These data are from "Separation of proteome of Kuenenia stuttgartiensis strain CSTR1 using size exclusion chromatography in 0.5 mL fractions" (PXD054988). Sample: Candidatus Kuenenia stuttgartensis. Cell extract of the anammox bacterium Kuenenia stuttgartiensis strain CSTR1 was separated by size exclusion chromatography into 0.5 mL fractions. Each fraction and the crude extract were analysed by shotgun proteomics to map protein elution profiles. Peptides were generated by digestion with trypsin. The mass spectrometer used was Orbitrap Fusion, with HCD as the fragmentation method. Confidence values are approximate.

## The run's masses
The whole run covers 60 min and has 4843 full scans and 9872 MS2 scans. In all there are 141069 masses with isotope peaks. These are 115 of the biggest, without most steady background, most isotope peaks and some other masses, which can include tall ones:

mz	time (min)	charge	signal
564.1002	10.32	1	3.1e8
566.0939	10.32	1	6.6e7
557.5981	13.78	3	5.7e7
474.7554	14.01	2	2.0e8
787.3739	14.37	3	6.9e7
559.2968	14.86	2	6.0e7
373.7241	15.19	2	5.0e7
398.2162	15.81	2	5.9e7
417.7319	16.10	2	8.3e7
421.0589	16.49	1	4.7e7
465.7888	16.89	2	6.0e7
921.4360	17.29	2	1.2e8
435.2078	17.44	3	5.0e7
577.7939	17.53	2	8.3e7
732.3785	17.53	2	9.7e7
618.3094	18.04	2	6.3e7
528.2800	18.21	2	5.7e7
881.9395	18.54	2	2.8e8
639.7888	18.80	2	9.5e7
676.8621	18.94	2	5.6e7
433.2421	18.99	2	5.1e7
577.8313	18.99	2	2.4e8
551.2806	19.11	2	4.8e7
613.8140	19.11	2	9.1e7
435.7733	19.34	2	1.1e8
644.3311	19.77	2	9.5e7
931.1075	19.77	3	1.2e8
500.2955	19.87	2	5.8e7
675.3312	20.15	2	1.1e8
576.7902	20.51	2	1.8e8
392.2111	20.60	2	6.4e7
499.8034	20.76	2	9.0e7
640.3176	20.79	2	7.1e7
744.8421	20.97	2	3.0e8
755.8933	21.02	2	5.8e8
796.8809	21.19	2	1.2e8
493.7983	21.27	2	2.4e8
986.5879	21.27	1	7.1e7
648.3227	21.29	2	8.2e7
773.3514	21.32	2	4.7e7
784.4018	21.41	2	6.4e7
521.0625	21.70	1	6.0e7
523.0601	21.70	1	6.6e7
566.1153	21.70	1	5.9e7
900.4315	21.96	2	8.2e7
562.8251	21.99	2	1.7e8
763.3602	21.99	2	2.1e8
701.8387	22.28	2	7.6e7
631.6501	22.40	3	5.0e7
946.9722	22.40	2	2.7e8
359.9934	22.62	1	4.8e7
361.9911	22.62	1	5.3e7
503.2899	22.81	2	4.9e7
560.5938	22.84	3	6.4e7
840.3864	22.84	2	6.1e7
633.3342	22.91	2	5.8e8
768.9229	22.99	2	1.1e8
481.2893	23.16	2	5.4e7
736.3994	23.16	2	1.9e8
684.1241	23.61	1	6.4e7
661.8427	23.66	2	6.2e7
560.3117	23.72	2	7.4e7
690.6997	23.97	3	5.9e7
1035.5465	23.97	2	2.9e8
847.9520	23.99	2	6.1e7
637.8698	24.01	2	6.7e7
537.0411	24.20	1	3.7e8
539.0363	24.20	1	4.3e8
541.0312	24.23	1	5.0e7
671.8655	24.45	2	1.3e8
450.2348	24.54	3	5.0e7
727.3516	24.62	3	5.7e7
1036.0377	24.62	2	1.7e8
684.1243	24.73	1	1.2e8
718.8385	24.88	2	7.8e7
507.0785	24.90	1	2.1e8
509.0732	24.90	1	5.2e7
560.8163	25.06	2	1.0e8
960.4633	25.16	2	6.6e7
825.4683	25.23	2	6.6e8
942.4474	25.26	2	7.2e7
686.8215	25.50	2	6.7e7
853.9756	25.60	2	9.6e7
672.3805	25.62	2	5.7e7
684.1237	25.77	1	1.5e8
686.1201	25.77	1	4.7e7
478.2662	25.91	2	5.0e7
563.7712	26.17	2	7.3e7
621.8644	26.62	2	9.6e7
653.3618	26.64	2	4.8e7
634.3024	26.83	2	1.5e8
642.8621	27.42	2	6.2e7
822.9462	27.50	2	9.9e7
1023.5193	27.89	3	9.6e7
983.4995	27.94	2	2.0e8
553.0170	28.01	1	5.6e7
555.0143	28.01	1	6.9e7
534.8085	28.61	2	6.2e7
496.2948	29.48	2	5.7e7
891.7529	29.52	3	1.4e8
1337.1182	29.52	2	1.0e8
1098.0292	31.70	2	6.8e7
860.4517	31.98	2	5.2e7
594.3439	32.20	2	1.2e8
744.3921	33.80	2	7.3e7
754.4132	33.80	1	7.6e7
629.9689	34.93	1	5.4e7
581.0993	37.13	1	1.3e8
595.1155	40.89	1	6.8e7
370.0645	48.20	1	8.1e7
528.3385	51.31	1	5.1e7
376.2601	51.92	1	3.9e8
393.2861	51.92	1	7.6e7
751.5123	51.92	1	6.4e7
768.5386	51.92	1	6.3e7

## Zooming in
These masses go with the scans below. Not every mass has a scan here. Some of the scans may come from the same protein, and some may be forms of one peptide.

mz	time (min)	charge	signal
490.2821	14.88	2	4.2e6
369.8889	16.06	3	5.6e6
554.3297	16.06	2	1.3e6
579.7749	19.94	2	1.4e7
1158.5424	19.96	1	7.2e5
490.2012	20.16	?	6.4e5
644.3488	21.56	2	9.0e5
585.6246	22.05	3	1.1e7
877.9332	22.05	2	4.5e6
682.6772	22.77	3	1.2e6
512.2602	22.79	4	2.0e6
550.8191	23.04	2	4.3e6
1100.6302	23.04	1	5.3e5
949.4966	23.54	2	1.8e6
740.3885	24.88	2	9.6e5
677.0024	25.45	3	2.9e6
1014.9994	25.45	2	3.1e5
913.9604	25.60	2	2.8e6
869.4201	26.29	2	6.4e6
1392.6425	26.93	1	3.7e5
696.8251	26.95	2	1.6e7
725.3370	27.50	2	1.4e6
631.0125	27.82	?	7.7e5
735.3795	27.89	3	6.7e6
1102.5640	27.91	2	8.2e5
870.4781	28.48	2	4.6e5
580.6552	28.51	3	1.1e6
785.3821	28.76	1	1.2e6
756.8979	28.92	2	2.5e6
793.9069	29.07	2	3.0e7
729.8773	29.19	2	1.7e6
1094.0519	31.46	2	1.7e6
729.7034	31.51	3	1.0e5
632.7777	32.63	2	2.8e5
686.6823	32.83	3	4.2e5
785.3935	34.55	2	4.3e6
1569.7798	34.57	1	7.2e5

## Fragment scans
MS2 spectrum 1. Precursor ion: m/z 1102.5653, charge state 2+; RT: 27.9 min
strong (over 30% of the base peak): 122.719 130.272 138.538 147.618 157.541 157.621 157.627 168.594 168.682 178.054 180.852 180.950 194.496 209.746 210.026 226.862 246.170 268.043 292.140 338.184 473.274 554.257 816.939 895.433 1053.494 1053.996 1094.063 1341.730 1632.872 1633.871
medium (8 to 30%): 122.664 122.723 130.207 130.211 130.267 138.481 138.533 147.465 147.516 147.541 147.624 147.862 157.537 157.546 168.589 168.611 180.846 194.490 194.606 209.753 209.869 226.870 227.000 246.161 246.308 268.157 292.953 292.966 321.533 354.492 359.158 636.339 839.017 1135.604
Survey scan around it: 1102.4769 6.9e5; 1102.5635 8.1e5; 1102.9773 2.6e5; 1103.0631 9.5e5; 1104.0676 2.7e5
Best hit: QTEVNPWTIIEEKYPAGTK
Assignment confidence: fairly high, 90%
Lower-ranked matches: n/a
Source protein: 30S ribosomal protein S1 (KsCSTR_06280, A0A6G7GLB9, Kuenenia stuttgartiensis)
Peak identities: 473.274 is y5, 636.339 is y6, 1135.604 is y10, 1632.872 is y14, 816.939 is y14++, 359.158 is b3, 554.257 is b5-H2O, 1094.063 is parent-NH3++, 1633.871 is y14 isotope

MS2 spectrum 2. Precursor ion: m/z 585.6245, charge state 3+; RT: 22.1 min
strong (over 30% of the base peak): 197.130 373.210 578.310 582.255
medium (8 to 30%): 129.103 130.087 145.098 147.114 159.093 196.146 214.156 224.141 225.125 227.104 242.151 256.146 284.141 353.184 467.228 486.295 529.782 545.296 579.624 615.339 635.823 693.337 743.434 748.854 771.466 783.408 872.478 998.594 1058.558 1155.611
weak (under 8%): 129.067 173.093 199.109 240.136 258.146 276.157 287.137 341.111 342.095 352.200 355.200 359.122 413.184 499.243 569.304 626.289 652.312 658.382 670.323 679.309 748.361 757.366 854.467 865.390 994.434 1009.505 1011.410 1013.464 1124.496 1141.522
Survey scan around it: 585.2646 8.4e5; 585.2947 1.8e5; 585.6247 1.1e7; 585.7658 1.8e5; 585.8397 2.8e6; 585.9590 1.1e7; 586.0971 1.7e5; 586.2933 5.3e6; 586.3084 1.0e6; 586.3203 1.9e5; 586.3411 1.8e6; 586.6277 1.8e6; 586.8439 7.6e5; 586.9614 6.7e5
Best hit: QLQDDPWEKEIPEK
Assignment confidence: high, 99%
Lower-ranked matches: n/a
Source protein: 30S ribosomal protein S1 (KsCSTR_06280, A0A6G7GLB9, Kuenenia stuttgartiensis)
Peak identities: 147.114 is y1, 276.157 is y2, 373.210 is y3, 486.295 is y4, 615.339 is y5, 743.434 is y6, 872.478 is y7, 1058.558 is y8, 529.782 is y8++, 1155.611 is y9, 578.310 is y9++, 635.823 is y10++, 693.337 is y11++, 757.366 is y12++, 242.151 is b2, 129.103 is y1-H2O, 130.087 is y1-NH3, 258.146 is y2-H2O, 355.200 is y3-H2O, 854.467 is y7-H2O, 569.304 is y9-H2O++, 748.361 is y12-H2O++, 748.854 is y12-NH3++, 224.141 is b2-H2O, 225.125 is b2-NH3, 352.200 is b3-H2O, 353.184 is b3-NH3, 467.228 is b4-H2O, 582.255 is b5-H2O, 679.309 is b6-H2O, 865.390 is b7-H2O, 994.434 is b8-H2O, 626.289 is b10-H2O++, 214.156 is a2, 579.624 is parent-H2O+++, 199.109 is internal PE-CO, 227.104 is internal PE, 256.146 is internal PW-CO, 284.141 is internal PW, 359.122 is internal QDD, 413.184 is internal PWE, 670.323 is internal PWEKE, 783.408 is internal PWEKEI, 159.093 is imm. W

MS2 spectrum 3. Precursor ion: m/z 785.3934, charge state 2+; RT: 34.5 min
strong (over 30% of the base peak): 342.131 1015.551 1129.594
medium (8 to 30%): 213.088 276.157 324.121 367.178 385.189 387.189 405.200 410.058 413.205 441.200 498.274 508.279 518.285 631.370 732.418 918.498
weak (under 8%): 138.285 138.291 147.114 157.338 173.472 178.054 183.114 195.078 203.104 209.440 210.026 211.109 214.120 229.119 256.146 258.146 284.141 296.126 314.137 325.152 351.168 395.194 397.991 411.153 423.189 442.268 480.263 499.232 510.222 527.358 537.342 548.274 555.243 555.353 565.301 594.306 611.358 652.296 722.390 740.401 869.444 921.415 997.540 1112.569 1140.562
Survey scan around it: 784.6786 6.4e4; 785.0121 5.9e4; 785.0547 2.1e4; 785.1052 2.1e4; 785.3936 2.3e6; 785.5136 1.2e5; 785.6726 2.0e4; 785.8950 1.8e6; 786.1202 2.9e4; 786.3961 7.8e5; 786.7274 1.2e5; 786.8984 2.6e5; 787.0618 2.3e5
Best hit: [Gln->pyro-Glu]-QTEVNPWTIIEEK
Assignment confidence: high, 99%
Lower-ranked matches: n/a
Source protein: 30S ribosomal protein S1 (KsCSTR_06280, A0A6G7GLB9, Kuenenia stuttgartiensis)
Peak identities: 147.114 is y1, 276.157 is y2, 405.200 is y3, 518.285 is y4, 631.370 is y5, 732.418 is y6, 918.498 is y7, 1015.551 is y8, 508.279 is y8++, 1129.594 is y9, 565.301 is y9++, 213.088 is b2, 342.131 is b3, 441.200 is b4, 555.243 is b5, 652.296 is b6, 258.146 is y2-H2O, 387.189 is y3-H2O, 997.540 is y8-H2O, 1112.569 is y9-NH3, 195.078 is b2-H2O, 324.121 is b3-H2O, 423.189 is b4-H2O, 921.415 is b8-H2O, 314.137 is a3, 413.205 is a4, 211.109 is internal EV-H2O, 214.120 is internal VN, 229.119 is internal EV, 256.146 is internal PW-CO, 284.141 is internal PW, 367.178 is internal PWT-H2O, 385.189 is internal PWT, 498.274 is internal PWTI, 499.232 is internal NPWT, 611.358 is internal PWTII, 740.401 is internal PWTIIE

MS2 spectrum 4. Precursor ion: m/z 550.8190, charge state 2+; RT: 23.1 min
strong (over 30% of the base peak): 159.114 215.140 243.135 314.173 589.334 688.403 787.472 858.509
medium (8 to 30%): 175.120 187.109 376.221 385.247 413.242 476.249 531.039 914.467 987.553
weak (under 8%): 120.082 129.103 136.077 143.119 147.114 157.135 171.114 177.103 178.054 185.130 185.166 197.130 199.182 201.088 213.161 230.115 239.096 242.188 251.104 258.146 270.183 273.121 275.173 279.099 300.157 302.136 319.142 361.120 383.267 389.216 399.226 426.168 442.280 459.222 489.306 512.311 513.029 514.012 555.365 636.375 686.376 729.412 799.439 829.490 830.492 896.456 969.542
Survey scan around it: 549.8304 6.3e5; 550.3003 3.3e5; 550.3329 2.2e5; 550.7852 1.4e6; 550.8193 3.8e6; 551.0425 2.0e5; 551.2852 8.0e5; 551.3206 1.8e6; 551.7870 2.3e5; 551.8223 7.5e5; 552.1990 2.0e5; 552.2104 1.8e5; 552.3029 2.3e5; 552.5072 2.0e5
Best hit: IEAVVLSVDR
Assignment confidence: high, 99%
Lower-ranked matches: n/a
Source protein: 30S ribosomal protein S1 (KsCSTR_06280, A0A6G7GLB9, Kuenenia stuttgartiensis)
Peak identities: 175.120 is y1, 389.216 is y3, 476.249 is y4, 589.334 is y5, 688.403 is y6, 787.472 is y7, 858.509 is y8, 987.553 is y9, 243.135 is b2, 314.173 is b3, 413.242 is b4, 512.311 is b5, 273.121 is y2-NH3, 459.222 is y4-NH3, 969.542 is y9-H2O, 215.140 is a2, 385.247 is a4, 143.119 is internal AV-CO, 171.114 is internal AV, 185.166 is internal VL-CO, 201.088 is internal EA, 213.161 is internal VL, 270.183 is internal AVV, 300.157 is internal EAV, 383.267 is internal AVVL, 399.226 is internal EAVV
Likely also present: SVDYFLTQK, 2+, precursor 550.78. Ions: 147.114 is y1, 187.109 is b2, 275.173 is y2, 302.136 is b3, 376.221 is y3, 489.306 is y4, 636.375 is y5, 799.439 is y6, 914.467 is y7

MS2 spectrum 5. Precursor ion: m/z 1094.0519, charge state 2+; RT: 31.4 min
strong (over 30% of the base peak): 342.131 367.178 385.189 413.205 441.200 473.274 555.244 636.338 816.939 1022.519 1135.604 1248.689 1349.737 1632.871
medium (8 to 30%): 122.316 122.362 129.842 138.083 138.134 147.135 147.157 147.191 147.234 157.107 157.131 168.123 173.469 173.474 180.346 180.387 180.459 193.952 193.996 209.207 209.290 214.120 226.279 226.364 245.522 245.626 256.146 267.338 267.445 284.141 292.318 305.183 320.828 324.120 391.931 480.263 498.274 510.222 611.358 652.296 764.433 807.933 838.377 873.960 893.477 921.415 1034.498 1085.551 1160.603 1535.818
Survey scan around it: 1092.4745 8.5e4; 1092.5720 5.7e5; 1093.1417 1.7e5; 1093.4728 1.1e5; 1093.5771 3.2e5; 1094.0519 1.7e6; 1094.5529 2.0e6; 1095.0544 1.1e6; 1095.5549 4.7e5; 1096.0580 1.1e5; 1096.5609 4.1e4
Relative to scan 1, the neutral mass is about 17.03 Da lighter. Recurring here: scan 1's y5, y6, y10, y14 and y14++. Shifted by that mass: scan 1's b3 to 342.131.
Best hit: [Gln->pyro-Glu]-QTEVNPWTIIEEKYPAGTK
Assignment confidence: high, 99%
Lower-ranked matches: n/a
Source protein: 30S ribosomal protein S1 (KsCSTR_06280, A0A6G7GLB9, Kuenenia stuttgartiensis)
Peak identities: 305.183 is y3, 473.274 is y5, 636.338 is y6, 764.433 is y7, 893.477 is y8, 1022.519 is y9, 1135.604 is y10, 1248.689 is y11, 1349.737 is y12, 1535.818 is y13, 1632.871 is y14, 816.939 is y14++, 873.960 is y15++, 342.131 is b3, 441.200 is b4, 555.244 is b5, 652.296 is b6, 838.377 is b7, 807.933 is y14-H2O++, 324.120 is b3-H2O, 921.415 is b8-H2O, 1034.498 is b9-H2O, 413.205 is a4, 1085.551 is parent-NH3++, 214.120 is internal VN, 256.146 is internal PW-CO, 284.141 is internal PW, 367.178 is internal PWT-H2O, 385.189 is internal PWT, 498.274 is internal PWTI, 611.358 is internal PWTII

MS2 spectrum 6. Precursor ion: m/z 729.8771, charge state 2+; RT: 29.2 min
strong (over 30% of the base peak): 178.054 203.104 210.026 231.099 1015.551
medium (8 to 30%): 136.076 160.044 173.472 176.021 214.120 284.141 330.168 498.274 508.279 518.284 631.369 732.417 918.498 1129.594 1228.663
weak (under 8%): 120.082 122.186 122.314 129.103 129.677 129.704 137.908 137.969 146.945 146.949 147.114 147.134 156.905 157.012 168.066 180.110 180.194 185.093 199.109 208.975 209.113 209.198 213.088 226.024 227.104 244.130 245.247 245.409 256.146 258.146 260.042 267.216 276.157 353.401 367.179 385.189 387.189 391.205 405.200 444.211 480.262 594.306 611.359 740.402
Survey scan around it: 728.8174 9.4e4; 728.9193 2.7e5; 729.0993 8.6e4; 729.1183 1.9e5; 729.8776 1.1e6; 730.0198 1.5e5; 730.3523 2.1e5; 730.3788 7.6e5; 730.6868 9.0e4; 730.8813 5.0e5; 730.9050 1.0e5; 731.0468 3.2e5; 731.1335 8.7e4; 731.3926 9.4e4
Relative to scan 3, this peptide measures about 111.03 Da lighter. Recurring here: scan 3's y3, y4, y5, y6, y7, y8, y8++ and y9. Moved by the same mass: scan 3's b3 to 231.099 (b2 here), b4 to 330.168 (b3 here), b5 to 444.211 (b4 here).
Best hit: TEVNPWTIIEEK
Assignment confidence: high, 99%
Lower-ranked matches: n/a
Source protein: 30S ribosomal protein S1 (KsCSTR_06280, A0A6G7GLB9, Kuenenia stuttgartiensis)
Peak identities: 147.114 is y1, 276.157 is y2, 405.200 is y3, 518.284 is y4, 631.369 is y5, 732.417 is y6, 918.498 is y7, 1015.551 is y8, 508.279 is y8++, 1129.594 is y9, 1228.663 is y10, 231.099 is b2, 330.168 is b3, 444.211 is b4, 129.103 is y1-H2O, 258.146 is y2-H2O, 387.189 is y3-H2O, 213.088 is b2-H2O, 203.104 is a2, 214.120 is internal VN, 256.146 is internal PW-CO, 284.141 is internal PW, 367.179 is internal PWT-H2O, 385.189 is internal PWT, 498.274 is internal PWTI, 611.359 is internal PWTII, 740.402 is internal PWTIIE

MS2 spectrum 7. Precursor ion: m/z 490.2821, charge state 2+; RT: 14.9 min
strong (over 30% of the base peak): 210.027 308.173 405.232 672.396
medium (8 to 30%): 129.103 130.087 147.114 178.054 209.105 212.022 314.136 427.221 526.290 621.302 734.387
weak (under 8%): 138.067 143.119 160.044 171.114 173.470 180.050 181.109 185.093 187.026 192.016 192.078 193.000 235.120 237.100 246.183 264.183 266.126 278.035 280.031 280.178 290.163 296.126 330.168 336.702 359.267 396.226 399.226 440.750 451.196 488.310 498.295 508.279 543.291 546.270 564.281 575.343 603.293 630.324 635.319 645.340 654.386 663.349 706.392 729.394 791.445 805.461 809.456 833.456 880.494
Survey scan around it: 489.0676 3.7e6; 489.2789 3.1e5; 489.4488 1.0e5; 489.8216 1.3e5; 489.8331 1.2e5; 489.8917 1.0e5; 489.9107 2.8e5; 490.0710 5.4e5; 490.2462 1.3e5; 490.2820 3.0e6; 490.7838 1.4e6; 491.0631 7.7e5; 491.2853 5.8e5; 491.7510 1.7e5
Best hit: VAHPSEIVK
Assignment confidence: high, 99%
Lower-ranked matches: n/a
Source protein: 30S ribosomal protein S1 (KsCSTR_06280, A0A6G7GLB9, Kuenenia stuttgartiensis)
Peak identities: 147.114 is y1, 246.183 is y2, 359.267 is y3, 488.310 is y4, 575.343 is y5, 672.396 is y6, 336.702 is y6++, 809.456 is y7, 880.494 is y8, 440.750 is y8++, 171.114 is b2, 308.173 is b3, 621.302 is b6, 734.387 is b7, 833.456 is b8, 129.103 is y1-H2O, 130.087 is y1-NH3, 654.386 is y6-H2O, 791.445 is y7-H2O, 396.226 is y7-H2O++, 290.163 is b3-H2O, 603.293 is b6-H2O, 143.119 is a2, 280.178 is a3, 706.392 is a7, 805.461 is a8, 181.109 is internal AH-CO, 185.093 is internal PS, 209.105 is internal AH, 235.120 is internal HP, 296.126 is internal PSE-H2O, 314.136 is internal PSE, 330.168 is internal SEI, 427.221 is internal PSEI, 451.196 is internal HPSE, 526.290 is internal PSEIV

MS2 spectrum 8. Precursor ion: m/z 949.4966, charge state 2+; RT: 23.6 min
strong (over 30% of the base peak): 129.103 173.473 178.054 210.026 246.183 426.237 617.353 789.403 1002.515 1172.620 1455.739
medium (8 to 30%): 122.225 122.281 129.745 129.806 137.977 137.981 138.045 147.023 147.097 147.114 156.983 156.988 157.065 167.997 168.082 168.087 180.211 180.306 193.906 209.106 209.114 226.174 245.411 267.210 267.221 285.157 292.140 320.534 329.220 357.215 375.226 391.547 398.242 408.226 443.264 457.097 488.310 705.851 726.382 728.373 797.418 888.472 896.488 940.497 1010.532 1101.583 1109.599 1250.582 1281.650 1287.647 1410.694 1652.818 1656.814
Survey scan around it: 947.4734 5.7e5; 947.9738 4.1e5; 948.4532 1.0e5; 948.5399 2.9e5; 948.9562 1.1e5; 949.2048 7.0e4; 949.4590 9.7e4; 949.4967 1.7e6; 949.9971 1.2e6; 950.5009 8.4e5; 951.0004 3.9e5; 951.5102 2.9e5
Best hit: KISNPADAVNVGDELEVK
Assignment confidence: high, 99%
Lower-ranked matches: n/a
Source protein: 30S ribosomal protein S1 (KsCSTR_06280, A0A6G7GLB9, Kuenenia stuttgartiensis)
Peak identities: 147.114 is y1, 246.183 is y2, 375.226 is y3, 488.310 is y4, 617.353 is y5, 789.403 is y7, 888.472 is y8, 1002.515 is y9, 1101.583 is y10, 1172.620 is y11, 1287.647 is y12, 1455.739 is y14, 728.373 is y14++, 1656.814 is y16, 329.220 is b3, 443.264 is b4, 726.382 is b7, 797.418 is b8, 896.488 is b9, 1010.532 is b10, 1109.599 is b11, 1281.650 is b13, 1410.694 is b14, 705.851 is b14++, 1652.818 is b16, 129.103 is y1-H2O, 357.215 is y3-H2O, 426.237 is b4-NH3, 940.497 is parent-H2O++, 285.157 is internal AVN

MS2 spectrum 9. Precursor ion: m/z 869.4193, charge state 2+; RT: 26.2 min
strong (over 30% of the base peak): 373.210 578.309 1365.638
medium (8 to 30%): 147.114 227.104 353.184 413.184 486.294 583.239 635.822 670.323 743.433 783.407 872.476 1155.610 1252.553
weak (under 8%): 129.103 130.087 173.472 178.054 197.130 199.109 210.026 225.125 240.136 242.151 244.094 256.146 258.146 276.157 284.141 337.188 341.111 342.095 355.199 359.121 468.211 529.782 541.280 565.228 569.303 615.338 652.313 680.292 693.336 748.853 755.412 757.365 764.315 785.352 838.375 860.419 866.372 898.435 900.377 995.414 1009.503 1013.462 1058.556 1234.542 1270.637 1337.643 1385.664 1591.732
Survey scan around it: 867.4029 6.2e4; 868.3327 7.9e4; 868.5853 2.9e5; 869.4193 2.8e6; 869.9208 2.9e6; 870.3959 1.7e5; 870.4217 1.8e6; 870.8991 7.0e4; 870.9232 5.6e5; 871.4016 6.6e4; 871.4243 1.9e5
Against scan 2, the neutral mass is about 17.03 Da lighter. Shared peaks include that scan's y7, y8, y8++, y9, y9++, y10++, y11++ and y12++. Moved by the same mass: scan 2's b2 to 225.125.
Best hit: [Gln->pyro-Glu]-QLQDDPWEKEIPEK
Assignment confidence: high, 99%
Lower-ranked matches: n/a
Source protein: 30S ribosomal protein S1 (KsCSTR_06280, A0A6G7GLB9, Kuenenia stuttgartiensis)
Peak identities: 147.114 is y1, 276.157 is y2, 373.210 is y3, 486.294 is y4, 615.338 is y5, 743.433 is y6, 872.476 is y7, 1058.556 is y8, 529.782 is y8++, 1155.610 is y9, 578.309 is y9++, 1270.637 is y10, 635.822 is y10++, 1385.664 is y11, 693.336 is y11++, 757.365 is y12++, 225.125 is b2, 353.184 is b3, 468.211 is b4, 583.239 is b5, 680.292 is b6, 866.372 is b7, 995.414 is b8, 1252.553 is b10, 1365.638 is b11, 1591.732 is b13, 129.103 is y1-H2O, 130.087 is y1-NH3, 258.146 is y2-H2O, 355.199 is y3-H2O, 569.303 is y9-H2O++, 748.853 is y12-NH3++, 565.228 is b5-H2O, 1234.542 is b10-H2O, 197.130 is a2, 838.375 is a7, 1337.643 is a11, 860.419 is parent-H2O++, 199.109 is internal PE-CO, 227.104 is internal PE, 242.151 is internal LQ, 244.094 is internal QD, 256.146 is internal PW-CO, 284.141 is internal PW, 359.121 is internal QDD, 413.184 is internal PWE, 541.280 is internal PWEK, 670.323 is internal PWEKE, 783.407 is internal PWEKEI

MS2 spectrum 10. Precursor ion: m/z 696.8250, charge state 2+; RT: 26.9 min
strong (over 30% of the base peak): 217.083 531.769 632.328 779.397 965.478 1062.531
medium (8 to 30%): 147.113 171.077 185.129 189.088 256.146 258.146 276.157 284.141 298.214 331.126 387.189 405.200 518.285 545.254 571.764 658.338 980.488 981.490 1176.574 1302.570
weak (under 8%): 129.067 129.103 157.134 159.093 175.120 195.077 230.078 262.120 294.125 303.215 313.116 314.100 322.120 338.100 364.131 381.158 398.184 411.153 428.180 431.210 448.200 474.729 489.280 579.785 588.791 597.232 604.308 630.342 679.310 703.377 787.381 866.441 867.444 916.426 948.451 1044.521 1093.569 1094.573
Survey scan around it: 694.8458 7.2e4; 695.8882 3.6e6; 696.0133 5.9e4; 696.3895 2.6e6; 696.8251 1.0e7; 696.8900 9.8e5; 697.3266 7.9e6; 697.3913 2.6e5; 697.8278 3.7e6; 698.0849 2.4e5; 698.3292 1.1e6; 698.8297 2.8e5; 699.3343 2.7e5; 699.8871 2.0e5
Best hit: TDNPWFNIEEK
Assignment confidence: high, 99%
Lower-ranked matches: n/a
Source protein: 30S ribosomal protein S1 (KsCSTR_06280, A0A6G7GLB9, Kuenenia stuttgartiensis)
Peak identities: 147.113 is y1, 276.157 is y2, 405.200 is y3, 518.285 is y4, 632.328 is y5, 779.397 is y6, 965.478 is y7, 1062.531 is y8, 531.769 is y8++, 1176.574 is y9, 588.791 is y9++, 217.083 is b2, 331.126 is b3, 428.180 is b4, 129.103 is y1-H2O, 258.146 is y2-H2O, 387.189 is y3-H2O, 948.451 is y7-NH3, 474.729 is y7-NH3++, 1044.521 is y8-H2O, 579.785 is y9-H2O++, 313.116 is b3-H2O, 314.100 is b3-NH3, 411.153 is b4-NH3, 597.232 is b5-NH3, 189.088 is a2, 230.078 is internal DN, 256.146 is internal PW-CO, 262.120 is internal FN, 284.141 is internal PW, 398.184 is internal NPW, 431.210 is internal PWF, 448.200 is internal WFN, 545.254 is internal NPWF, 658.338 is internal PWFNI, 787.381 is internal PWFNIE, 159.093 is imm. W
Likely also present: IALLNYVDGEKR, 2+, precursor 695.89. Ions: 175.120 is y1, 185.129 is b2, 298.214 is b3, 303.215 is y2, 489.280 is y4, 604.308 is y5, 703.377 is y6, 866.441 is y7, 980.488 is y8, 1093.569 is y9

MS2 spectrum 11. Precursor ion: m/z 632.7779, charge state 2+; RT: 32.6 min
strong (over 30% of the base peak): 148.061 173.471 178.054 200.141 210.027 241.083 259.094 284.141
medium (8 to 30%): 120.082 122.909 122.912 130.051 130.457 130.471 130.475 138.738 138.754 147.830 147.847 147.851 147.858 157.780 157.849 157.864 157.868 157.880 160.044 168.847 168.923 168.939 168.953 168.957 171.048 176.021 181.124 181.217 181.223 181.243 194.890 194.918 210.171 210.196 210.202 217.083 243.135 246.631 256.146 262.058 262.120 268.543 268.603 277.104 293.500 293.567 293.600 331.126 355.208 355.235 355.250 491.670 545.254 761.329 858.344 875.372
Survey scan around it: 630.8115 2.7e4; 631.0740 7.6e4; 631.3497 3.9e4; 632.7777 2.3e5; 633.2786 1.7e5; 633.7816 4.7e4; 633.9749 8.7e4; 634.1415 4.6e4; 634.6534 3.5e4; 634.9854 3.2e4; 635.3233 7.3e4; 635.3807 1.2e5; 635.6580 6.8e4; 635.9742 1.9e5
Relative to scan 10, the neutral mass is about 128.09 Da lighter. The peaks in common include that scan's b2 and b3. Shifted by that mass: that scan's y2 to 148.061 (y1 here), y3 to 277.104 (y2 here).
Best hit: TDNPWFNIEE
Assignment confidence: high, 99%
Lower-ranked matches: n/a
Source protein: 30S ribosomal protein S1 (KsCSTR_06280, A0A6G7GLB9, Kuenenia stuttgartiensis)
Peak identities: 148.061 is y1, 277.104 is y2, 217.083 is b2, 331.126 is b3, 761.329 is b6, 875.372 is b7, 130.051 is y1-H2O, 259.094 is y2-H2O, 858.344 is b7-NH3, 545.254 is internal NPWF, 120.082 is imm. F

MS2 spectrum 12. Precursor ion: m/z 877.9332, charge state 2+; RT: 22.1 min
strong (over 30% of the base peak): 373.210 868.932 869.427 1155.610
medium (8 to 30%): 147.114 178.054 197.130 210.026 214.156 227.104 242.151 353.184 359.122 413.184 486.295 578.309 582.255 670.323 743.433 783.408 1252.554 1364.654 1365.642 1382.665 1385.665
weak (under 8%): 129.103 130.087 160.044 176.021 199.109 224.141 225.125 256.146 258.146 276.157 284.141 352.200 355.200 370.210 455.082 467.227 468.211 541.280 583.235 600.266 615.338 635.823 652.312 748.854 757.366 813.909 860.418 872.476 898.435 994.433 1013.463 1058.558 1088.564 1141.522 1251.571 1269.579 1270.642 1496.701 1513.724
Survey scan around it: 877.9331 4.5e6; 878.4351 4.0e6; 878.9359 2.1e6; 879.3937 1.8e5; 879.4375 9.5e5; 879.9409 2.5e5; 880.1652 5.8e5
Same neutral mass as scan 2, in a different charge state and at about the same time. Recurring here: that scan's y5, y6, y7, y8, y9, y9++, y10++ and y12++.
Best hit: QLQDDPWEKEIPEK
Assignment confidence: high, 99%
Lower-ranked matches: n/a
Source protein: 30S ribosomal protein S1 (KsCSTR_06280, A0A6G7GLB9, Kuenenia stuttgartiensis)
Peak identities: 147.114 is y1, 276.157 is y2, 373.210 is y3, 486.295 is y4, 615.338 is y5, 743.433 is y6, 872.476 is y7, 1058.558 is y8, 1155.610 is y9, 578.309 is y9++, 1270.642 is y10, 635.823 is y10++, 1385.665 is y11, 1513.724 is y12, 757.366 is y12++, 813.909 is y13++, 242.151 is b2, 370.210 is b3, 600.266 is b5, 1269.579 is b10, 1382.665 is b11, 129.103 is y1-H2O, 130.087 is y1-NH3, 258.146 is y2-H2O, 355.200 is y3-H2O, 1496.701 is y12-NH3, 748.854 is y12-NH3++, 224.141 is b2-H2O, 225.125 is b2-NH3, 352.200 is b3-H2O, 353.184 is b3-NH3, 467.227 is b4-H2O, 468.211 is b4-NH3, 582.255 is b5-H2O, 583.235 is b5-NH3, 994.433 is b8-H2O, 1251.571 is b10-H2O, 1252.554 is b10-NH3, 1364.654 is b11-H2O, 1365.642 is b11-NH3, 214.156 is a2, 868.932 is parent-H2O++, 869.427 is parent-NH3++, 199.109 is internal PE-CO, 227.104 is internal PE, 256.146 is internal PW-CO, 284.141 is internal PW, 359.122 is internal QDD, 413.184 is internal PWE, 541.280 is internal PWEK, 670.323 is internal PWEKE, 783.408 is internal PWEKEI

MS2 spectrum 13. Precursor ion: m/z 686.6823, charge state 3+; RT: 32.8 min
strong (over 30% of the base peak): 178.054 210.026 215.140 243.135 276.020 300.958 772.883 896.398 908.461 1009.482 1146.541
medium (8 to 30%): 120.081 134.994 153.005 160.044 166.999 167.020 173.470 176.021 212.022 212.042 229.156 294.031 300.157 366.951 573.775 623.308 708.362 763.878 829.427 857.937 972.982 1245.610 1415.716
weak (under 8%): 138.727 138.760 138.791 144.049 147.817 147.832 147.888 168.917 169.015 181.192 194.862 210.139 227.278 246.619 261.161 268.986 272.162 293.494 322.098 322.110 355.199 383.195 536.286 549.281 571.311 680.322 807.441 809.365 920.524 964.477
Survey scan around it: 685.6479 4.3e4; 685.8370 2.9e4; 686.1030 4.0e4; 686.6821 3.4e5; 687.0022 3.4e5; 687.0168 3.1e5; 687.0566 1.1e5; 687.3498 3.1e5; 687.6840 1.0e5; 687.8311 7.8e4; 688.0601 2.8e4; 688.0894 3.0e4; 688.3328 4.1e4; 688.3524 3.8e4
Best hit: LETGIEGLVHISEMSWTR
Assignment confidence: high, 99%
Lower-ranked matches: n/a
Source protein: 30S ribosomal protein S1 (KsCSTR_06280, A0A6G7GLB9, Kuenenia stuttgartiensis)
Peak identities: 549.281 is y4, 680.322 is y5, 809.365 is y6, 896.398 is y7, 1009.482 is y8, 1146.541 is y9, 573.775 is y9++, 1245.610 is y10, 623.308 is y10++, 1415.716 is y12, 708.362 is y12++, 772.883 is y13++, 829.427 is y14++, 857.937 is y15++, 908.461 is y16++, 972.982 is y17++, 243.135 is b2, 763.878 is y13-H2O++, 964.477 is y17-NH3++, 383.195 is b4-H2O, 215.140 is a2, 272.162 is internal TGI, 300.157 is internal GIE

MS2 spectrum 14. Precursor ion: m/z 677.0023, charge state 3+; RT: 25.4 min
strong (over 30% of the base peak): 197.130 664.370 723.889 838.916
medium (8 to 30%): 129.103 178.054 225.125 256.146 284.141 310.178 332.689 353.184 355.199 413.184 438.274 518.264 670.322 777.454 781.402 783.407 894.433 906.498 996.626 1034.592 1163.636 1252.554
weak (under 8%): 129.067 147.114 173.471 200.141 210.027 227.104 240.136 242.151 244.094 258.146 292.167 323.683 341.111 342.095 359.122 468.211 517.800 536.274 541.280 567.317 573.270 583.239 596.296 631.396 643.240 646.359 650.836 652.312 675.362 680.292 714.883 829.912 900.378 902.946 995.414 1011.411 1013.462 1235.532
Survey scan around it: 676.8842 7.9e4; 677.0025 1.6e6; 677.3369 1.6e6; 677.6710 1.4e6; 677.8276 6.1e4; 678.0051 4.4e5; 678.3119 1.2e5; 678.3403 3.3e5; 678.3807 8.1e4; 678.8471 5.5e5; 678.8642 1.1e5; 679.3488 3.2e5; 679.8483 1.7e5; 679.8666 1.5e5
Relative to scan 9, the neutral mass is about 291.16 Da heavier. Recurring here: that scan's b2, b3, b4, b5, b6, b8, b10 and y1. Moved by the same mass: that scan's y2 to 567.317 (y4 here), y3 to 664.370 (y5 here), y4 to 777.454 (y6 here), y5 to 906.498 (y7 here), y6 to 1034.592 (y8 here).
Best hit: [Gln->pyro-Glu]-QLQDDPWEKEIPEKYK
Assignment confidence: high, 99%
Lower-ranked matches: n/a
Source protein: 30S ribosomal protein S1 (KsCSTR_06280, A0A6G7GLB9, Kuenenia stuttgartiensis)
Peak identities: 147.114 is y1, 310.178 is y2, 438.274 is y3, 567.317 is y4, 664.370 is y5, 332.689 is y5++, 777.454 is y6, 906.498 is y7, 1034.592 is y8, 517.800 is y8++, 1163.636 is y9, 675.362 is y10++, 723.889 is y11++, 781.402 is y12++, 838.916 is y13++, 902.946 is y14++, 225.125 is b2, 353.184 is b3, 468.211 is b4, 583.239 is b5, 680.292 is b6, 995.414 is b8, 1252.554 is b10, 129.103 is y1-H2O, 292.167 is y2-H2O, 646.359 is y5-H2O, 323.683 is y5-H2O++, 714.883 is y11-H2O++, 829.912 is y13-H2O++, 894.433 is y14-NH3++, 1235.532 is b10-NH3, 197.130 is a2, 227.104 is internal PE, 240.136 is internal EK-H2O, 242.151 is internal LQ, 244.094 is internal QD, 256.146 is internal PW-CO, 258.146 is internal EK, 284.141 is internal PW, 355.199 is internal PEK, 359.122 is internal QDD, 413.184 is internal PWE, 518.264 is internal PEKY, 541.280 is internal PWEK, 573.270 is internal WEKE, 670.322 is internal PWEKE, 783.407 is internal PWEKEI

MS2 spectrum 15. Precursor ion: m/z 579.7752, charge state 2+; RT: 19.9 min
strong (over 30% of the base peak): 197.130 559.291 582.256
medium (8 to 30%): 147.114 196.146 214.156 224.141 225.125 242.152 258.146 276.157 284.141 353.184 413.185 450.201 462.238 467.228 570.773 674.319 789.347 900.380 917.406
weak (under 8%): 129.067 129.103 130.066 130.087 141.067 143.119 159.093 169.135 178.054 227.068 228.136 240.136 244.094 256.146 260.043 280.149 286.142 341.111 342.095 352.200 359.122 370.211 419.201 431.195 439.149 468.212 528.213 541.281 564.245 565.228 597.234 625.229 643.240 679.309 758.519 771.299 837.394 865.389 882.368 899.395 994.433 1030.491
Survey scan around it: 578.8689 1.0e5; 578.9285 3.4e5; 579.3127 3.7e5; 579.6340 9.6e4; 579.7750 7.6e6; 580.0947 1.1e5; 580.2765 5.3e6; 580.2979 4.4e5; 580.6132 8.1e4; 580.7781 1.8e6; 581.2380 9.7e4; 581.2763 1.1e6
Against scan 2, this peptide measures about 596.32 Da lighter. Recurring here: that scan's b2, y1 and y2. Moved by the same mass, divided by the ion's charge: scan 2's y8 to 462.238 (y3 here), y9 to 559.291 (y4 here), y9++ to 280.149 (y4++ here).
Best hit: QLQDDPWEK
Assignment confidence: high, 99%
Lower-ranked matches: n/a
Source protein: 30S ribosomal protein S1 (KsCSTR_06280, A0A6G7GLB9, Kuenenia stuttgartiensis)
Peak identities: 147.114 is y1, 276.157 is y2, 462.238 is y3, 559.291 is y4, 280.149 is y4++, 674.319 is y5, 789.347 is y6, 917.406 is y7, 1030.491 is y8, 242.152 is b2, 370.211 is b3, 129.103 is y1-H2O, 130.087 is y1-NH3, 258.146 is y2-H2O, 541.281 is y4-H2O, 899.395 is y7-H2O, 900.380 is y7-NH3, 450.201 is y7-H2O++, 224.141 is b2-H2O, 225.125 is b2-NH3, 352.200 is b3-H2O, 353.184 is b3-NH3, 467.228 is b4-H2O, 468.212 is b4-NH3, 582.256 is b5-H2O, 679.309 is b6-H2O, 865.389 is b7-H2O, 994.433 is b8-H2O, 214.156 is a2, 570.773 is parent-H2O++, 244.094 is internal QD, 256.146 is internal PW-CO, 284.141 is internal PW, 359.122 is internal QDD, 413.185 is internal PWE, 528.213 is internal DPWE, 159.093 is imm. W

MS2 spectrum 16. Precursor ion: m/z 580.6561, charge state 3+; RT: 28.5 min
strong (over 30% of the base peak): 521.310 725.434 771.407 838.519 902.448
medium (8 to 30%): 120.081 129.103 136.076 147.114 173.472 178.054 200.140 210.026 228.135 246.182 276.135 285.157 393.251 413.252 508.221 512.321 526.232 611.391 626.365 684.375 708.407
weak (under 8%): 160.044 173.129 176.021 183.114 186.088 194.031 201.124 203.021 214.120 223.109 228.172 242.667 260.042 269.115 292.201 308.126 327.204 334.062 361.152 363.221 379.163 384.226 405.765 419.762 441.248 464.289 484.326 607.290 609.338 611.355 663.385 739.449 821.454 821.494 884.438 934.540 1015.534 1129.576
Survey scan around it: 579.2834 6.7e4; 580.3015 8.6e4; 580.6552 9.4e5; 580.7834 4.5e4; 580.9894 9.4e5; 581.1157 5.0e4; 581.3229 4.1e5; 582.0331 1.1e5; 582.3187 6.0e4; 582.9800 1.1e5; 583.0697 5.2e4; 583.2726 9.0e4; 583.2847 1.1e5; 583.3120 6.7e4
Best hit: VKGQVVNIMSYGAFVK
Assignment confidence: high, 99%
Lower-ranked matches: n/a
Source protein: 30S ribosomal protein S1 (KsCSTR_06280, A0A6G7GLB9, Kuenenia stuttgartiensis)
Peak identities: 147.114 is y1, 246.182 is y2, 393.251 is y3, 464.289 is y4, 521.310 is y5, 684.375 is y6, 771.407 is y7, 902.448 is y8, 1015.534 is y9, 1129.576 is y10, 228.172 is b2, 413.252 is b4, 512.321 is b5, 611.391 is b6, 725.434 is b7, 363.221 is b7++, 838.519 is b8, 419.762 is b8++, 129.103 is y1-H2O, 884.438 is y8-H2O, 708.407 is b7-NH3, 821.494 is b8-NH3, 484.326 is a5, 186.088 is internal GQ, 200.140 is internal QV-CO, 214.120 is internal VN, 228.135 is internal QV, 276.135 is internal GAF, 285.157 is internal GQV, 308.126 is internal SYG, 327.204 is internal QVV, 379.163 is internal SYGA, 384.226 is internal GQVV, 441.248 is internal QVVN, 120.081 is imm. F, 136.076 is imm. Y

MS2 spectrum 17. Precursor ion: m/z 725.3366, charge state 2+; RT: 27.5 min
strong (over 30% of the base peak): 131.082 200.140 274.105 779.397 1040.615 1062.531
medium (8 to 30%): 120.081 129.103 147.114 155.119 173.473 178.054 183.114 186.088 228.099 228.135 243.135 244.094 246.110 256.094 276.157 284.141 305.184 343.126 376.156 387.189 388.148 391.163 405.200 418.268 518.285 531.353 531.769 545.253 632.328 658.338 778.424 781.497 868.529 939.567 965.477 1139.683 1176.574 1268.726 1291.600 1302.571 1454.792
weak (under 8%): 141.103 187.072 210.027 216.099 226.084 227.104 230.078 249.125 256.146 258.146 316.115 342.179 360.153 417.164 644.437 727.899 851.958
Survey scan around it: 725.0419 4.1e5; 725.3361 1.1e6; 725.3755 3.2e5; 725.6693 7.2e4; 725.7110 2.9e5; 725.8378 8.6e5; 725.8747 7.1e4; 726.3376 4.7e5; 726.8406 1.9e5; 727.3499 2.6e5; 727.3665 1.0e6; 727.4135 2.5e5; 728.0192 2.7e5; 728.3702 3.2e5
Against scan 10, this peptide measures about 57.02 Da heavier. The peaks in common include that scan's y3, y4, y5, y6, y7, y8, y8++ and y9. Shifted by that mass: that scan's b2 to 274.105, b3 to 388.148.
Best hit: [Carbamidomethyl]-TDNPWFNIEEK
Assignment confidence: fairly high, 85%
Lower-ranked matches: n/a
Source protein: 30S ribosomal protein S1 (KsCSTR_06280, A0A6G7GLB9, Kuenenia stuttgartiensis)
Peak identities: 147.114 is y1, 276.157 is y2, 405.200 is y3, 518.285 is y4, 632.328 is y5, 779.397 is y6, 965.477 is y7, 1062.531 is y8, 531.769 is y8++, 1176.574 is y9, 1291.600 is y10, 274.105 is b2, 388.148 is b3, 129.103 is y1-H2O, 258.146 is y2-H2O, 387.189 is y3-H2O, 256.094 is b2-H2O, 131.082 is a1, 246.110 is a2, 360.153 is a3, 200.140 is internal NI-CO, 228.135 is internal NI, 230.078 is internal DN, 243.135 is internal IE, 256.146 is internal PW-CO, 284.141 is internal PW, 545.253 is internal NPWF, 658.338 is internal PWFNI, 120.081 is imm. F

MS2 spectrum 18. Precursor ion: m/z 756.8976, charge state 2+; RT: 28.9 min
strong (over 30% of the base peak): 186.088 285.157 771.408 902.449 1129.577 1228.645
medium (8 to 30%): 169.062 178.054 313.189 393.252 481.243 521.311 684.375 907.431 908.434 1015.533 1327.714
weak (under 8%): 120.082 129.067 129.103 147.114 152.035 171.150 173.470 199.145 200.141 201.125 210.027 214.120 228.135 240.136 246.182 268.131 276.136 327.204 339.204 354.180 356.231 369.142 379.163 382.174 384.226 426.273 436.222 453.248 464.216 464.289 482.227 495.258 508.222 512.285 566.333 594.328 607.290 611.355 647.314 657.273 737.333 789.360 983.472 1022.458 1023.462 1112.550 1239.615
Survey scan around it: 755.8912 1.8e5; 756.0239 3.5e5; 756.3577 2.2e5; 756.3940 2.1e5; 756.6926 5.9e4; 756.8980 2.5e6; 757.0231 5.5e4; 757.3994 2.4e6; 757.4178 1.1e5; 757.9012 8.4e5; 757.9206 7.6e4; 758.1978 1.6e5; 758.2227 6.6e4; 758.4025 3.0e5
Compared with scan 16, this peptide measures about 227.17 Da lighter. Recurring here: scan 16's y3, y4, y5, y6, y7, y8, y9 and y10. Moved by the same mass: that scan's b4 to 186.088 (b2 here), b5 to 285.157 (b3 here), b6 to 384.226 (b4 here), b8 to 611.355 (b6 here).
Best hit: GQVVNIMSYGAFVK
Assignment confidence: high, 99%
Lower-ranked matches: n/a
Source protein: 30S ribosomal protein S1 (KsCSTR_06280, A0A6G7GLB9, Kuenenia stuttgartiensis)
Peak identities: 147.114 is y1, 246.182 is y2, 393.252 is y3, 464.289 is y4, 521.311 is y5, 684.375 is y6, 771.408 is y7, 902.449 is y8, 1015.533 is y9, 1129.577 is y10, 1228.645 is y11, 1327.714 is y12, 186.088 is b2, 285.157 is b3, 384.226 is b4, 611.355 is b6, 129.103 is y1-H2O, 1112.550 is y10-NH3, 169.062 is b2-NH3, 268.131 is b3-NH3, 481.243 is b5-NH3, 594.328 is b6-NH3, 356.231 is a4, 129.067 is internal GA, 171.150 is internal VV-CO, 199.145 is internal VV, 200.141 is internal QV-CO, 214.120 is internal VN, 228.135 is internal QV, 276.136 is internal GAF, 313.189 is internal VVN, 327.204 is internal QVV, 379.163 is internal SYGA, 426.273 is internal VVNI, 120.082 is imm. F

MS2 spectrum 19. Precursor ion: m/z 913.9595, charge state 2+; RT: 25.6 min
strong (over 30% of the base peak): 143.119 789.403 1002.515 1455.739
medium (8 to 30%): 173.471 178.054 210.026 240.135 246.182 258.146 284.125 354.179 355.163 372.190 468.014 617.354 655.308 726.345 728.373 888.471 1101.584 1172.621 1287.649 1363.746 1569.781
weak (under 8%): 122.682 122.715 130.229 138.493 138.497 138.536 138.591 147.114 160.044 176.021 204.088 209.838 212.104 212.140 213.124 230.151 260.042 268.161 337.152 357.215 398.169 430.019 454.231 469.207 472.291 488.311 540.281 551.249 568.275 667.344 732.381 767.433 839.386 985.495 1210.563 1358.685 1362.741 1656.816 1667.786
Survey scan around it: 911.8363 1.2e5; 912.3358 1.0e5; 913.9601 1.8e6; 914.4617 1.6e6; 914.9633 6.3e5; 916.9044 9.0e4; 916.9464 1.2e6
Compared with scan 8, this peptide measures about 71.07 Da lighter. Recurring here: scan 8's y8, y9, y10, y11, y12, y14, y14++ and y16. Shifted by that mass: scan 8's b3 to 258.146 (b2 here), b4 to 372.190 (b3 here), b7 to 655.308 (b6 here), b8 to 726.345 (b7 here).
Best hit: [Carbamidomethyl]-ISNPADAVNVGDELEVK
Assignment confidence: fairly high, 85%
Lower-ranked matches: n/a
Source protein: 30S ribosomal protein S1 (KsCSTR_06280, A0A6G7GLB9, Kuenenia stuttgartiensis)
Peak identities: 147.114 is y1, 246.182 is y2, 488.311 is y4, 617.354 is y5, 732.381 is y6, 789.403 is y7, 888.471 is y8, 1002.515 is y9, 1101.584 is y10, 1172.621 is y11, 1287.649 is y12, 1358.685 is y13, 1455.739 is y14, 728.373 is y14++, 1569.781 is y15, 1656.816 is y16, 258.146 is b2, 372.190 is b3, 540.281 is b5, 655.308 is b6, 726.345 is b7, 357.215 is y3-H2O, 985.495 is y9-NH3, 240.135 is b2-H2O, 354.179 is b3-H2O, 355.163 is b3-NH3, 143.119 is a1, 230.151 is a2, 212.104 is internal NP, 284.125 is internal PAD, 398.169 is internal NPAD, 454.231 is internal PADAV, 568.275 is internal PADAVN

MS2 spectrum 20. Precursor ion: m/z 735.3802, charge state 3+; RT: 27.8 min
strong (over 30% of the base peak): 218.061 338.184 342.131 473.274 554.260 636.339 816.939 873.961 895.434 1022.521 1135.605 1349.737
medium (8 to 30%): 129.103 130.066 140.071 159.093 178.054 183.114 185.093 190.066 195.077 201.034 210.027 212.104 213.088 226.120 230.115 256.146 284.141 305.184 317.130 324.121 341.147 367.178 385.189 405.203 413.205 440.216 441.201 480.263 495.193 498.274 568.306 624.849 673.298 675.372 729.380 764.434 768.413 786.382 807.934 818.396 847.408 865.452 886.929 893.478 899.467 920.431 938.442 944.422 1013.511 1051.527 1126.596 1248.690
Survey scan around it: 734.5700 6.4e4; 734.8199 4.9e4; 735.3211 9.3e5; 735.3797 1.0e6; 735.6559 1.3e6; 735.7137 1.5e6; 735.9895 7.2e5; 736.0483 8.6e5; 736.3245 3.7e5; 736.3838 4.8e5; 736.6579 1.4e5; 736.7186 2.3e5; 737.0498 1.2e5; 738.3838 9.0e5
The same neutral mass as scan 1, at another charge and at about the same time. Recurring here: that scan's y5, y6, y10 and y14++.
Best hit: QTEVNPWTIIEEKYPAGTK
Assignment confidence: high, 99%
Lower-ranked matches: n/a
Source protein: 30S ribosomal protein S1 (KsCSTR_06280, A0A6G7GLB9, Kuenenia stuttgartiensis)
Peak identities: 305.184 is y3, 473.274 is y5, 636.339 is y6, 764.434 is y7, 893.478 is y8, 1022.521 is y9, 1135.605 is y10, 568.306 is y10++, 1248.690 is y11, 624.849 is y11++, 1349.737 is y12, 675.372 is y12++, 768.413 is y13++, 816.939 is y14++, 873.961 is y15++, 230.115 is b2, 129.103 is y1-H2O, 807.934 is y14-H2O++, 865.452 is y15-NH3++, 212.104 is b2-H2O, 213.088 is b2-NH3, 341.147 is b3-H2O, 342.131 is b3-NH3, 440.216 is b4-H2O, 441.201 is b4-NH3, 554.260 is b5-H2O, 938.442 is b8-H2O, 1051.527 is b9-H2O, 729.380 is parent-H2O+++, 226.120 is internal PAG, 256.146 is internal PW-CO, 284.141 is internal PW, 367.178 is internal PWT-H2O, 385.189 is internal PWT, 498.274 is internal PWTI, 159.093 is imm. W

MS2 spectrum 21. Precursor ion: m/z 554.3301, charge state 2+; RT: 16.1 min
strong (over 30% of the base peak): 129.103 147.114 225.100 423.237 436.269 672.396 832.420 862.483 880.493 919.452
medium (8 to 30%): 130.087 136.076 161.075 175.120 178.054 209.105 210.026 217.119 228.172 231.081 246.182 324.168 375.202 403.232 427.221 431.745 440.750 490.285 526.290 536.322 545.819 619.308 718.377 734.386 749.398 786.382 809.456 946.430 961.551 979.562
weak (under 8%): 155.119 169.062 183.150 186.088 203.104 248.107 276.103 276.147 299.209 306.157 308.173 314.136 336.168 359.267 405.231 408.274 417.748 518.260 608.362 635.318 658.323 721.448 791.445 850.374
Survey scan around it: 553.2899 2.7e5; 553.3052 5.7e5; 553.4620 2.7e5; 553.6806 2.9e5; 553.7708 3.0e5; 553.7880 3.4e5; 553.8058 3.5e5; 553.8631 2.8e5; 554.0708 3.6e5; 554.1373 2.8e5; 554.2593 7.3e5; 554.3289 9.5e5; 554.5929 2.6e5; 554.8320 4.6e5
Against scan 7, this peptide measures about 128.10 Da heavier. Shared peaks include that scan's y1, y2, y3, y6, y7, y8 and y8++. Moved by the same mass: that scan's b2 to 299.209 (b3 here), b3 to 436.269 (b4 here), b6 to 749.398 (b7 here), b7 to 862.483 (b8 here), b8 to 961.551 (b9 here).
Best hit: KVAHPSEIVK
Assignment confidence: high, 99%
Lower-ranked matches: n/a
Source protein: 30S ribosomal protein S1 (KsCSTR_06280, A0A6G7GLB9, Kuenenia stuttgartiensis)
Peak identities: 147.114 is y1, 246.182 is y2, 359.267 is y3, 672.396 is y6, 809.456 is y7, 405.231 is y7++, 880.493 is y8, 440.750 is y8++, 979.562 is y9, 490.285 is y9++, 228.172 is b2, 299.209 is b3, 436.269 is b4, 749.398 is b7, 375.202 is b7++, 862.483 is b8, 431.745 is b8++, 961.551 is b9, 129.103 is y1-H2O, 130.087 is y1-NH3, 791.445 is y7-H2O, 408.274 is a4, 545.819 is parent-NH3++, 209.105 is internal AH, 306.157 is internal AHP, 308.173 is internal VAH, 314.136 is internal PSE, 427.221 is internal PSEI, 526.290 is internal PSEIV

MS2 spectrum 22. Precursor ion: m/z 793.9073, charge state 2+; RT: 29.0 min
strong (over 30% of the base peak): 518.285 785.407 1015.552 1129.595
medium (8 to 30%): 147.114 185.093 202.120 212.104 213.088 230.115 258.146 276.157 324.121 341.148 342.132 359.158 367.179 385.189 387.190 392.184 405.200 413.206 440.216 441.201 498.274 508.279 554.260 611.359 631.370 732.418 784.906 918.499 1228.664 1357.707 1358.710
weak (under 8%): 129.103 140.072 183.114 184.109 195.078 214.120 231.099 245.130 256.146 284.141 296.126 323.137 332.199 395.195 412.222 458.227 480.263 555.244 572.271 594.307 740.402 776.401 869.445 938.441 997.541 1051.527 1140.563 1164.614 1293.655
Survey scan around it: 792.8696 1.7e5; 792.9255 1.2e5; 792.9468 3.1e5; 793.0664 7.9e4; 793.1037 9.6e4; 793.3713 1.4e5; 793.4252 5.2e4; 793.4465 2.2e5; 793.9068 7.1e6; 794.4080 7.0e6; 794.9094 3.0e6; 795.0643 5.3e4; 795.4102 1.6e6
Compared with scan 3, this peptide measures about 17.03 Da heavier. Shared peaks include scan 3's y3, y4, y5, y6, y7, y8, y8++ and y9. Shifted by that mass: that scan's b2 to 230.115, b3 to 359.158, b4 to 458.227, b5 to 572.271.
Best hit: QTEVNPWTIIEEK
Assignment confidence: high, 99%
Lower-ranked matches: n/a
Source protein: 30S ribosomal protein S1 (KsCSTR_06280, A0A6G7GLB9, Kuenenia stuttgartiensis)
Peak identities: 147.114 is y1, 276.157 is y2, 405.200 is y3, 518.285 is y4, 631.370 is y5, 732.418 is y6, 918.499 is y7, 1015.552 is y8, 508.279 is y8++, 1129.595 is y9, 1228.664 is y10, 1357.707 is y11, 230.115 is b2, 359.158 is b3, 458.227 is b4, 572.271 is b5, 129.103 is y1-H2O, 258.146 is y2-H2O, 387.190 is y3-H2O, 997.541 is y8-H2O, 212.104 is b2-H2O, 213.088 is b2-NH3, 341.148 is b3-H2O, 342.132 is b3-NH3, 440.216 is b4-H2O, 441.201 is b4-NH3, 554.260 is b5-H2O, 555.244 is b5-NH3, 938.441 is b8-H2O, 1051.527 is b9-H2O, 1164.614 is b10-H2O, 1293.655 is b11-H2O, 202.120 is a2, 784.906 is parent-H2O++, 214.120 is internal VN, 231.099 is internal TE, 256.146 is internal PW-CO, 284.141 is internal PW, 367.179 is internal PWT-H2O, 385.189 is internal PWT, 498.274 is internal PWTI, 611.359 is internal PWTII, 740.402 is internal PWTIIE, 785.407 is parent-H2O++ isotope, 1358.710 is y11 isotope

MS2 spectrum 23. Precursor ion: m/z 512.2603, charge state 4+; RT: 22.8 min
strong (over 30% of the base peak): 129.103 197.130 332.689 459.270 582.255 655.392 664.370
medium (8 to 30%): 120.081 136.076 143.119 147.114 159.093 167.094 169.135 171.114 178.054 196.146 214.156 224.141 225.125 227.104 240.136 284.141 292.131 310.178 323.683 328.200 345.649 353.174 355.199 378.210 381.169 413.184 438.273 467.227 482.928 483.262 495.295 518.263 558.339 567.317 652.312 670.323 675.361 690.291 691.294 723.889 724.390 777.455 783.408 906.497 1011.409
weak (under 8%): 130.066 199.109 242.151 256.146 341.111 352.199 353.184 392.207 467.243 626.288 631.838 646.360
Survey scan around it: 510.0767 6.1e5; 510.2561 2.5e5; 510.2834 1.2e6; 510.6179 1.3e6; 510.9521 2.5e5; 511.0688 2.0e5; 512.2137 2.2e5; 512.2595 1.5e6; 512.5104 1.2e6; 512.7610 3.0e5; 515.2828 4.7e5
Relative to scan 14, this peptide measures about 17.03 Da heavier. Shared peaks include that scan's y3, y4, y5, y5++, y6, y7, y10++ and y11++. Moved by the same mass: that scan's b2 to 242.151.
Best hit: QLQDDPWEKEIPEKYK
Assignment confidence: high, 99%
Lower-ranked matches: n/a
Source protein: 30S ribosomal protein S1 (KsCSTR_06280, A0A6G7GLB9, Kuenenia stuttgartiensis)
Peak identities: 147.114 is y1, 310.178 is y2, 438.273 is y3, 567.317 is y4, 664.370 is y5, 332.689 is y5++, 777.455 is y6, 906.497 is y7, 675.361 is y10++, 723.889 is y11++, 482.928 is y11+++, 242.151 is b2, 129.103 is y1-H2O, 646.360 is y5-H2O, 323.683 is y5-H2O++, 224.141 is b2-H2O, 225.125 is b2-NH3, 352.199 is b3-H2O, 353.184 is b3-NH3, 467.227 is b4-H2O, 582.255 is b5-H2O, 626.288 is b10-H2O++, 214.156 is a2, 355.199 is internal PEK, 413.184 is internal PWE, 518.263 is internal PEKY, 670.323 is internal PWEKE, 783.408 is internal PWEKEI, 136.076 is imm. Y, 159.093 is imm. W, 483.262 is y11+++ isotope, 724.390 is y11++ isotope

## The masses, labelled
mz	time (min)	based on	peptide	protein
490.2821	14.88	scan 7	VAHPSEIVK	30S ribosomal protein S1 (A0A6G7GLB9)
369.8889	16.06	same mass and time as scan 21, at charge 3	KVAHPSEIVK	30S ribosomal protein S1 (A0A6G7GLB9)
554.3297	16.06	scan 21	KVAHPSEIVK	30S ribosomal protein S1 (A0A6G7GLB9)
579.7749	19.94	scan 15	QLQDDPWEK	30S ribosomal protein S1 (A0A6G7GLB9)
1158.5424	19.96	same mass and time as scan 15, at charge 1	QLQDDPWEK	30S ribosomal protein S1 (A0A6G7GLB9)
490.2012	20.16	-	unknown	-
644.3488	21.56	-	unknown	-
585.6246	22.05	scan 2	QLQDDPWEKEIPEK	30S ribosomal protein S1 (A0A6G7GLB9)
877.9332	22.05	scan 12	QLQDDPWEKEIPEK	30S ribosomal protein S1 (A0A6G7GLB9)
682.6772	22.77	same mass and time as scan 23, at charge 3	QLQDDPWEKEIPEKYK	30S ribosomal protein S1 (A0A6G7GLB9)
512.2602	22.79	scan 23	QLQDDPWEKEIPEKYK	30S ribosomal protein S1 (A0A6G7GLB9)
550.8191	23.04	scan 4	IEAVVLSVDR	30S ribosomal protein S1 (A0A6G7GLB9)
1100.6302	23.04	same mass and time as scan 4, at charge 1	IEAVVLSVDR	30S ribosomal protein S1 (A0A6G7GLB9)
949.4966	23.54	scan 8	KISNPADAVNVGDELEVK	30S ribosomal protein S1 (A0A6G7GLB9)
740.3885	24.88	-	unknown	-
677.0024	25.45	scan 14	[Gln->pyro-Glu]-QLQDDPWEKEIPEKYK	30S ribosomal protein S1 (A0A6G7GLB9)
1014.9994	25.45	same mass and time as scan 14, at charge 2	[Gln->pyro-Glu]-QLQDDPWEKEIPEKYK	30S ribosomal protein S1 (A0A6G7GLB9)
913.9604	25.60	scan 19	[Carbamidomethyl]-ISNPADAVNVGDELEVK	30S ribosomal protein S1 (A0A6G7GLB9)
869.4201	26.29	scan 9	[Gln->pyro-Glu]-QLQDDPWEKEIPEK	30S ribosomal protein S1 (A0A6G7GLB9)
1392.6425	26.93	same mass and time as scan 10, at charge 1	TDNPWFNIEEK	30S ribosomal protein S1 (A0A6G7GLB9)
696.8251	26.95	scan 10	TDNPWFNIEEK	30S ribosomal protein S1 (A0A6G7GLB9)
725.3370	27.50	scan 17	[Carbamidomethyl]-TDNPWFNIEEK	30S ribosomal protein S1 (A0A6G7GLB9)
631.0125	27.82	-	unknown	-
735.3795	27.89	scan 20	QTEVNPWTIIEEKYPAGTK	30S ribosomal protein S1 (A0A6G7GLB9)
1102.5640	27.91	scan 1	QTEVNPWTIIEEKYPAGTK	30S ribosomal protein S1 (A0A6G7GLB9)
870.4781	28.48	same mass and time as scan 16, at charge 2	VKGQVVNIMSYGAFVK	30S ribosomal protein S1 (A0A6G7GLB9)
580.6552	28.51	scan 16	VKGQVVNIMSYGAFVK	30S ribosomal protein S1 (A0A6G7GLB9)
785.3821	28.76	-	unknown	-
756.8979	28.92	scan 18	GQVVNIMSYGAFVK	30S ribosomal protein S1 (A0A6G7GLB9)
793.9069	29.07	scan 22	QTEVNPWTIIEEK	30S ribosomal protein S1 (A0A6G7GLB9)
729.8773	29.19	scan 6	TEVNPWTIIEEK	30S ribosomal protein S1 (A0A6G7GLB9)
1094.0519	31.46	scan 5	[Gln->pyro-Glu]-QTEVNPWTIIEEKYPAGTK	30S ribosomal protein S1 (A0A6G7GLB9)
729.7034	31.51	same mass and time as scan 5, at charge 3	[Gln->pyro-Glu]-QTEVNPWTIIEEKYPAGTK	30S ribosomal protein S1 (A0A6G7GLB9)
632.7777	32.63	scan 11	TDNPWFNIEE	30S ribosomal protein S1 (A0A6G7GLB9)
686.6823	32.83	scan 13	LETGIEGLVHISEMSWTR	30S ribosomal protein S1 (A0A6G7GLB9)
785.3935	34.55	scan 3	[Gln->pyro-Glu]-QTEVNPWTIIEEK	30S ribosomal protein S1 (A0A6G7GLB9)
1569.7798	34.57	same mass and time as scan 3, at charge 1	[Gln->pyro-Glu]-QTEVNPWTIIEEK	30S ribosomal protein S1 (A0A6G7GLB9)

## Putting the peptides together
- Scans 1, 2, 3, 4, 5, 6, 7, 8, 9, 10, 11, 12, 13, 14, 15, 16, 17, 18, 19, 20, 21, 22 and 23: 16 peptides of 30S ribosomal protein S1 (KsCSTR_06280, A0A6G7GLB9, Kuenenia stuttgartiensis). These scans cover residues 290-300, 307-340, 375-393, 428-437, 442-451, 462-477 and 515-532 of its 584 residues.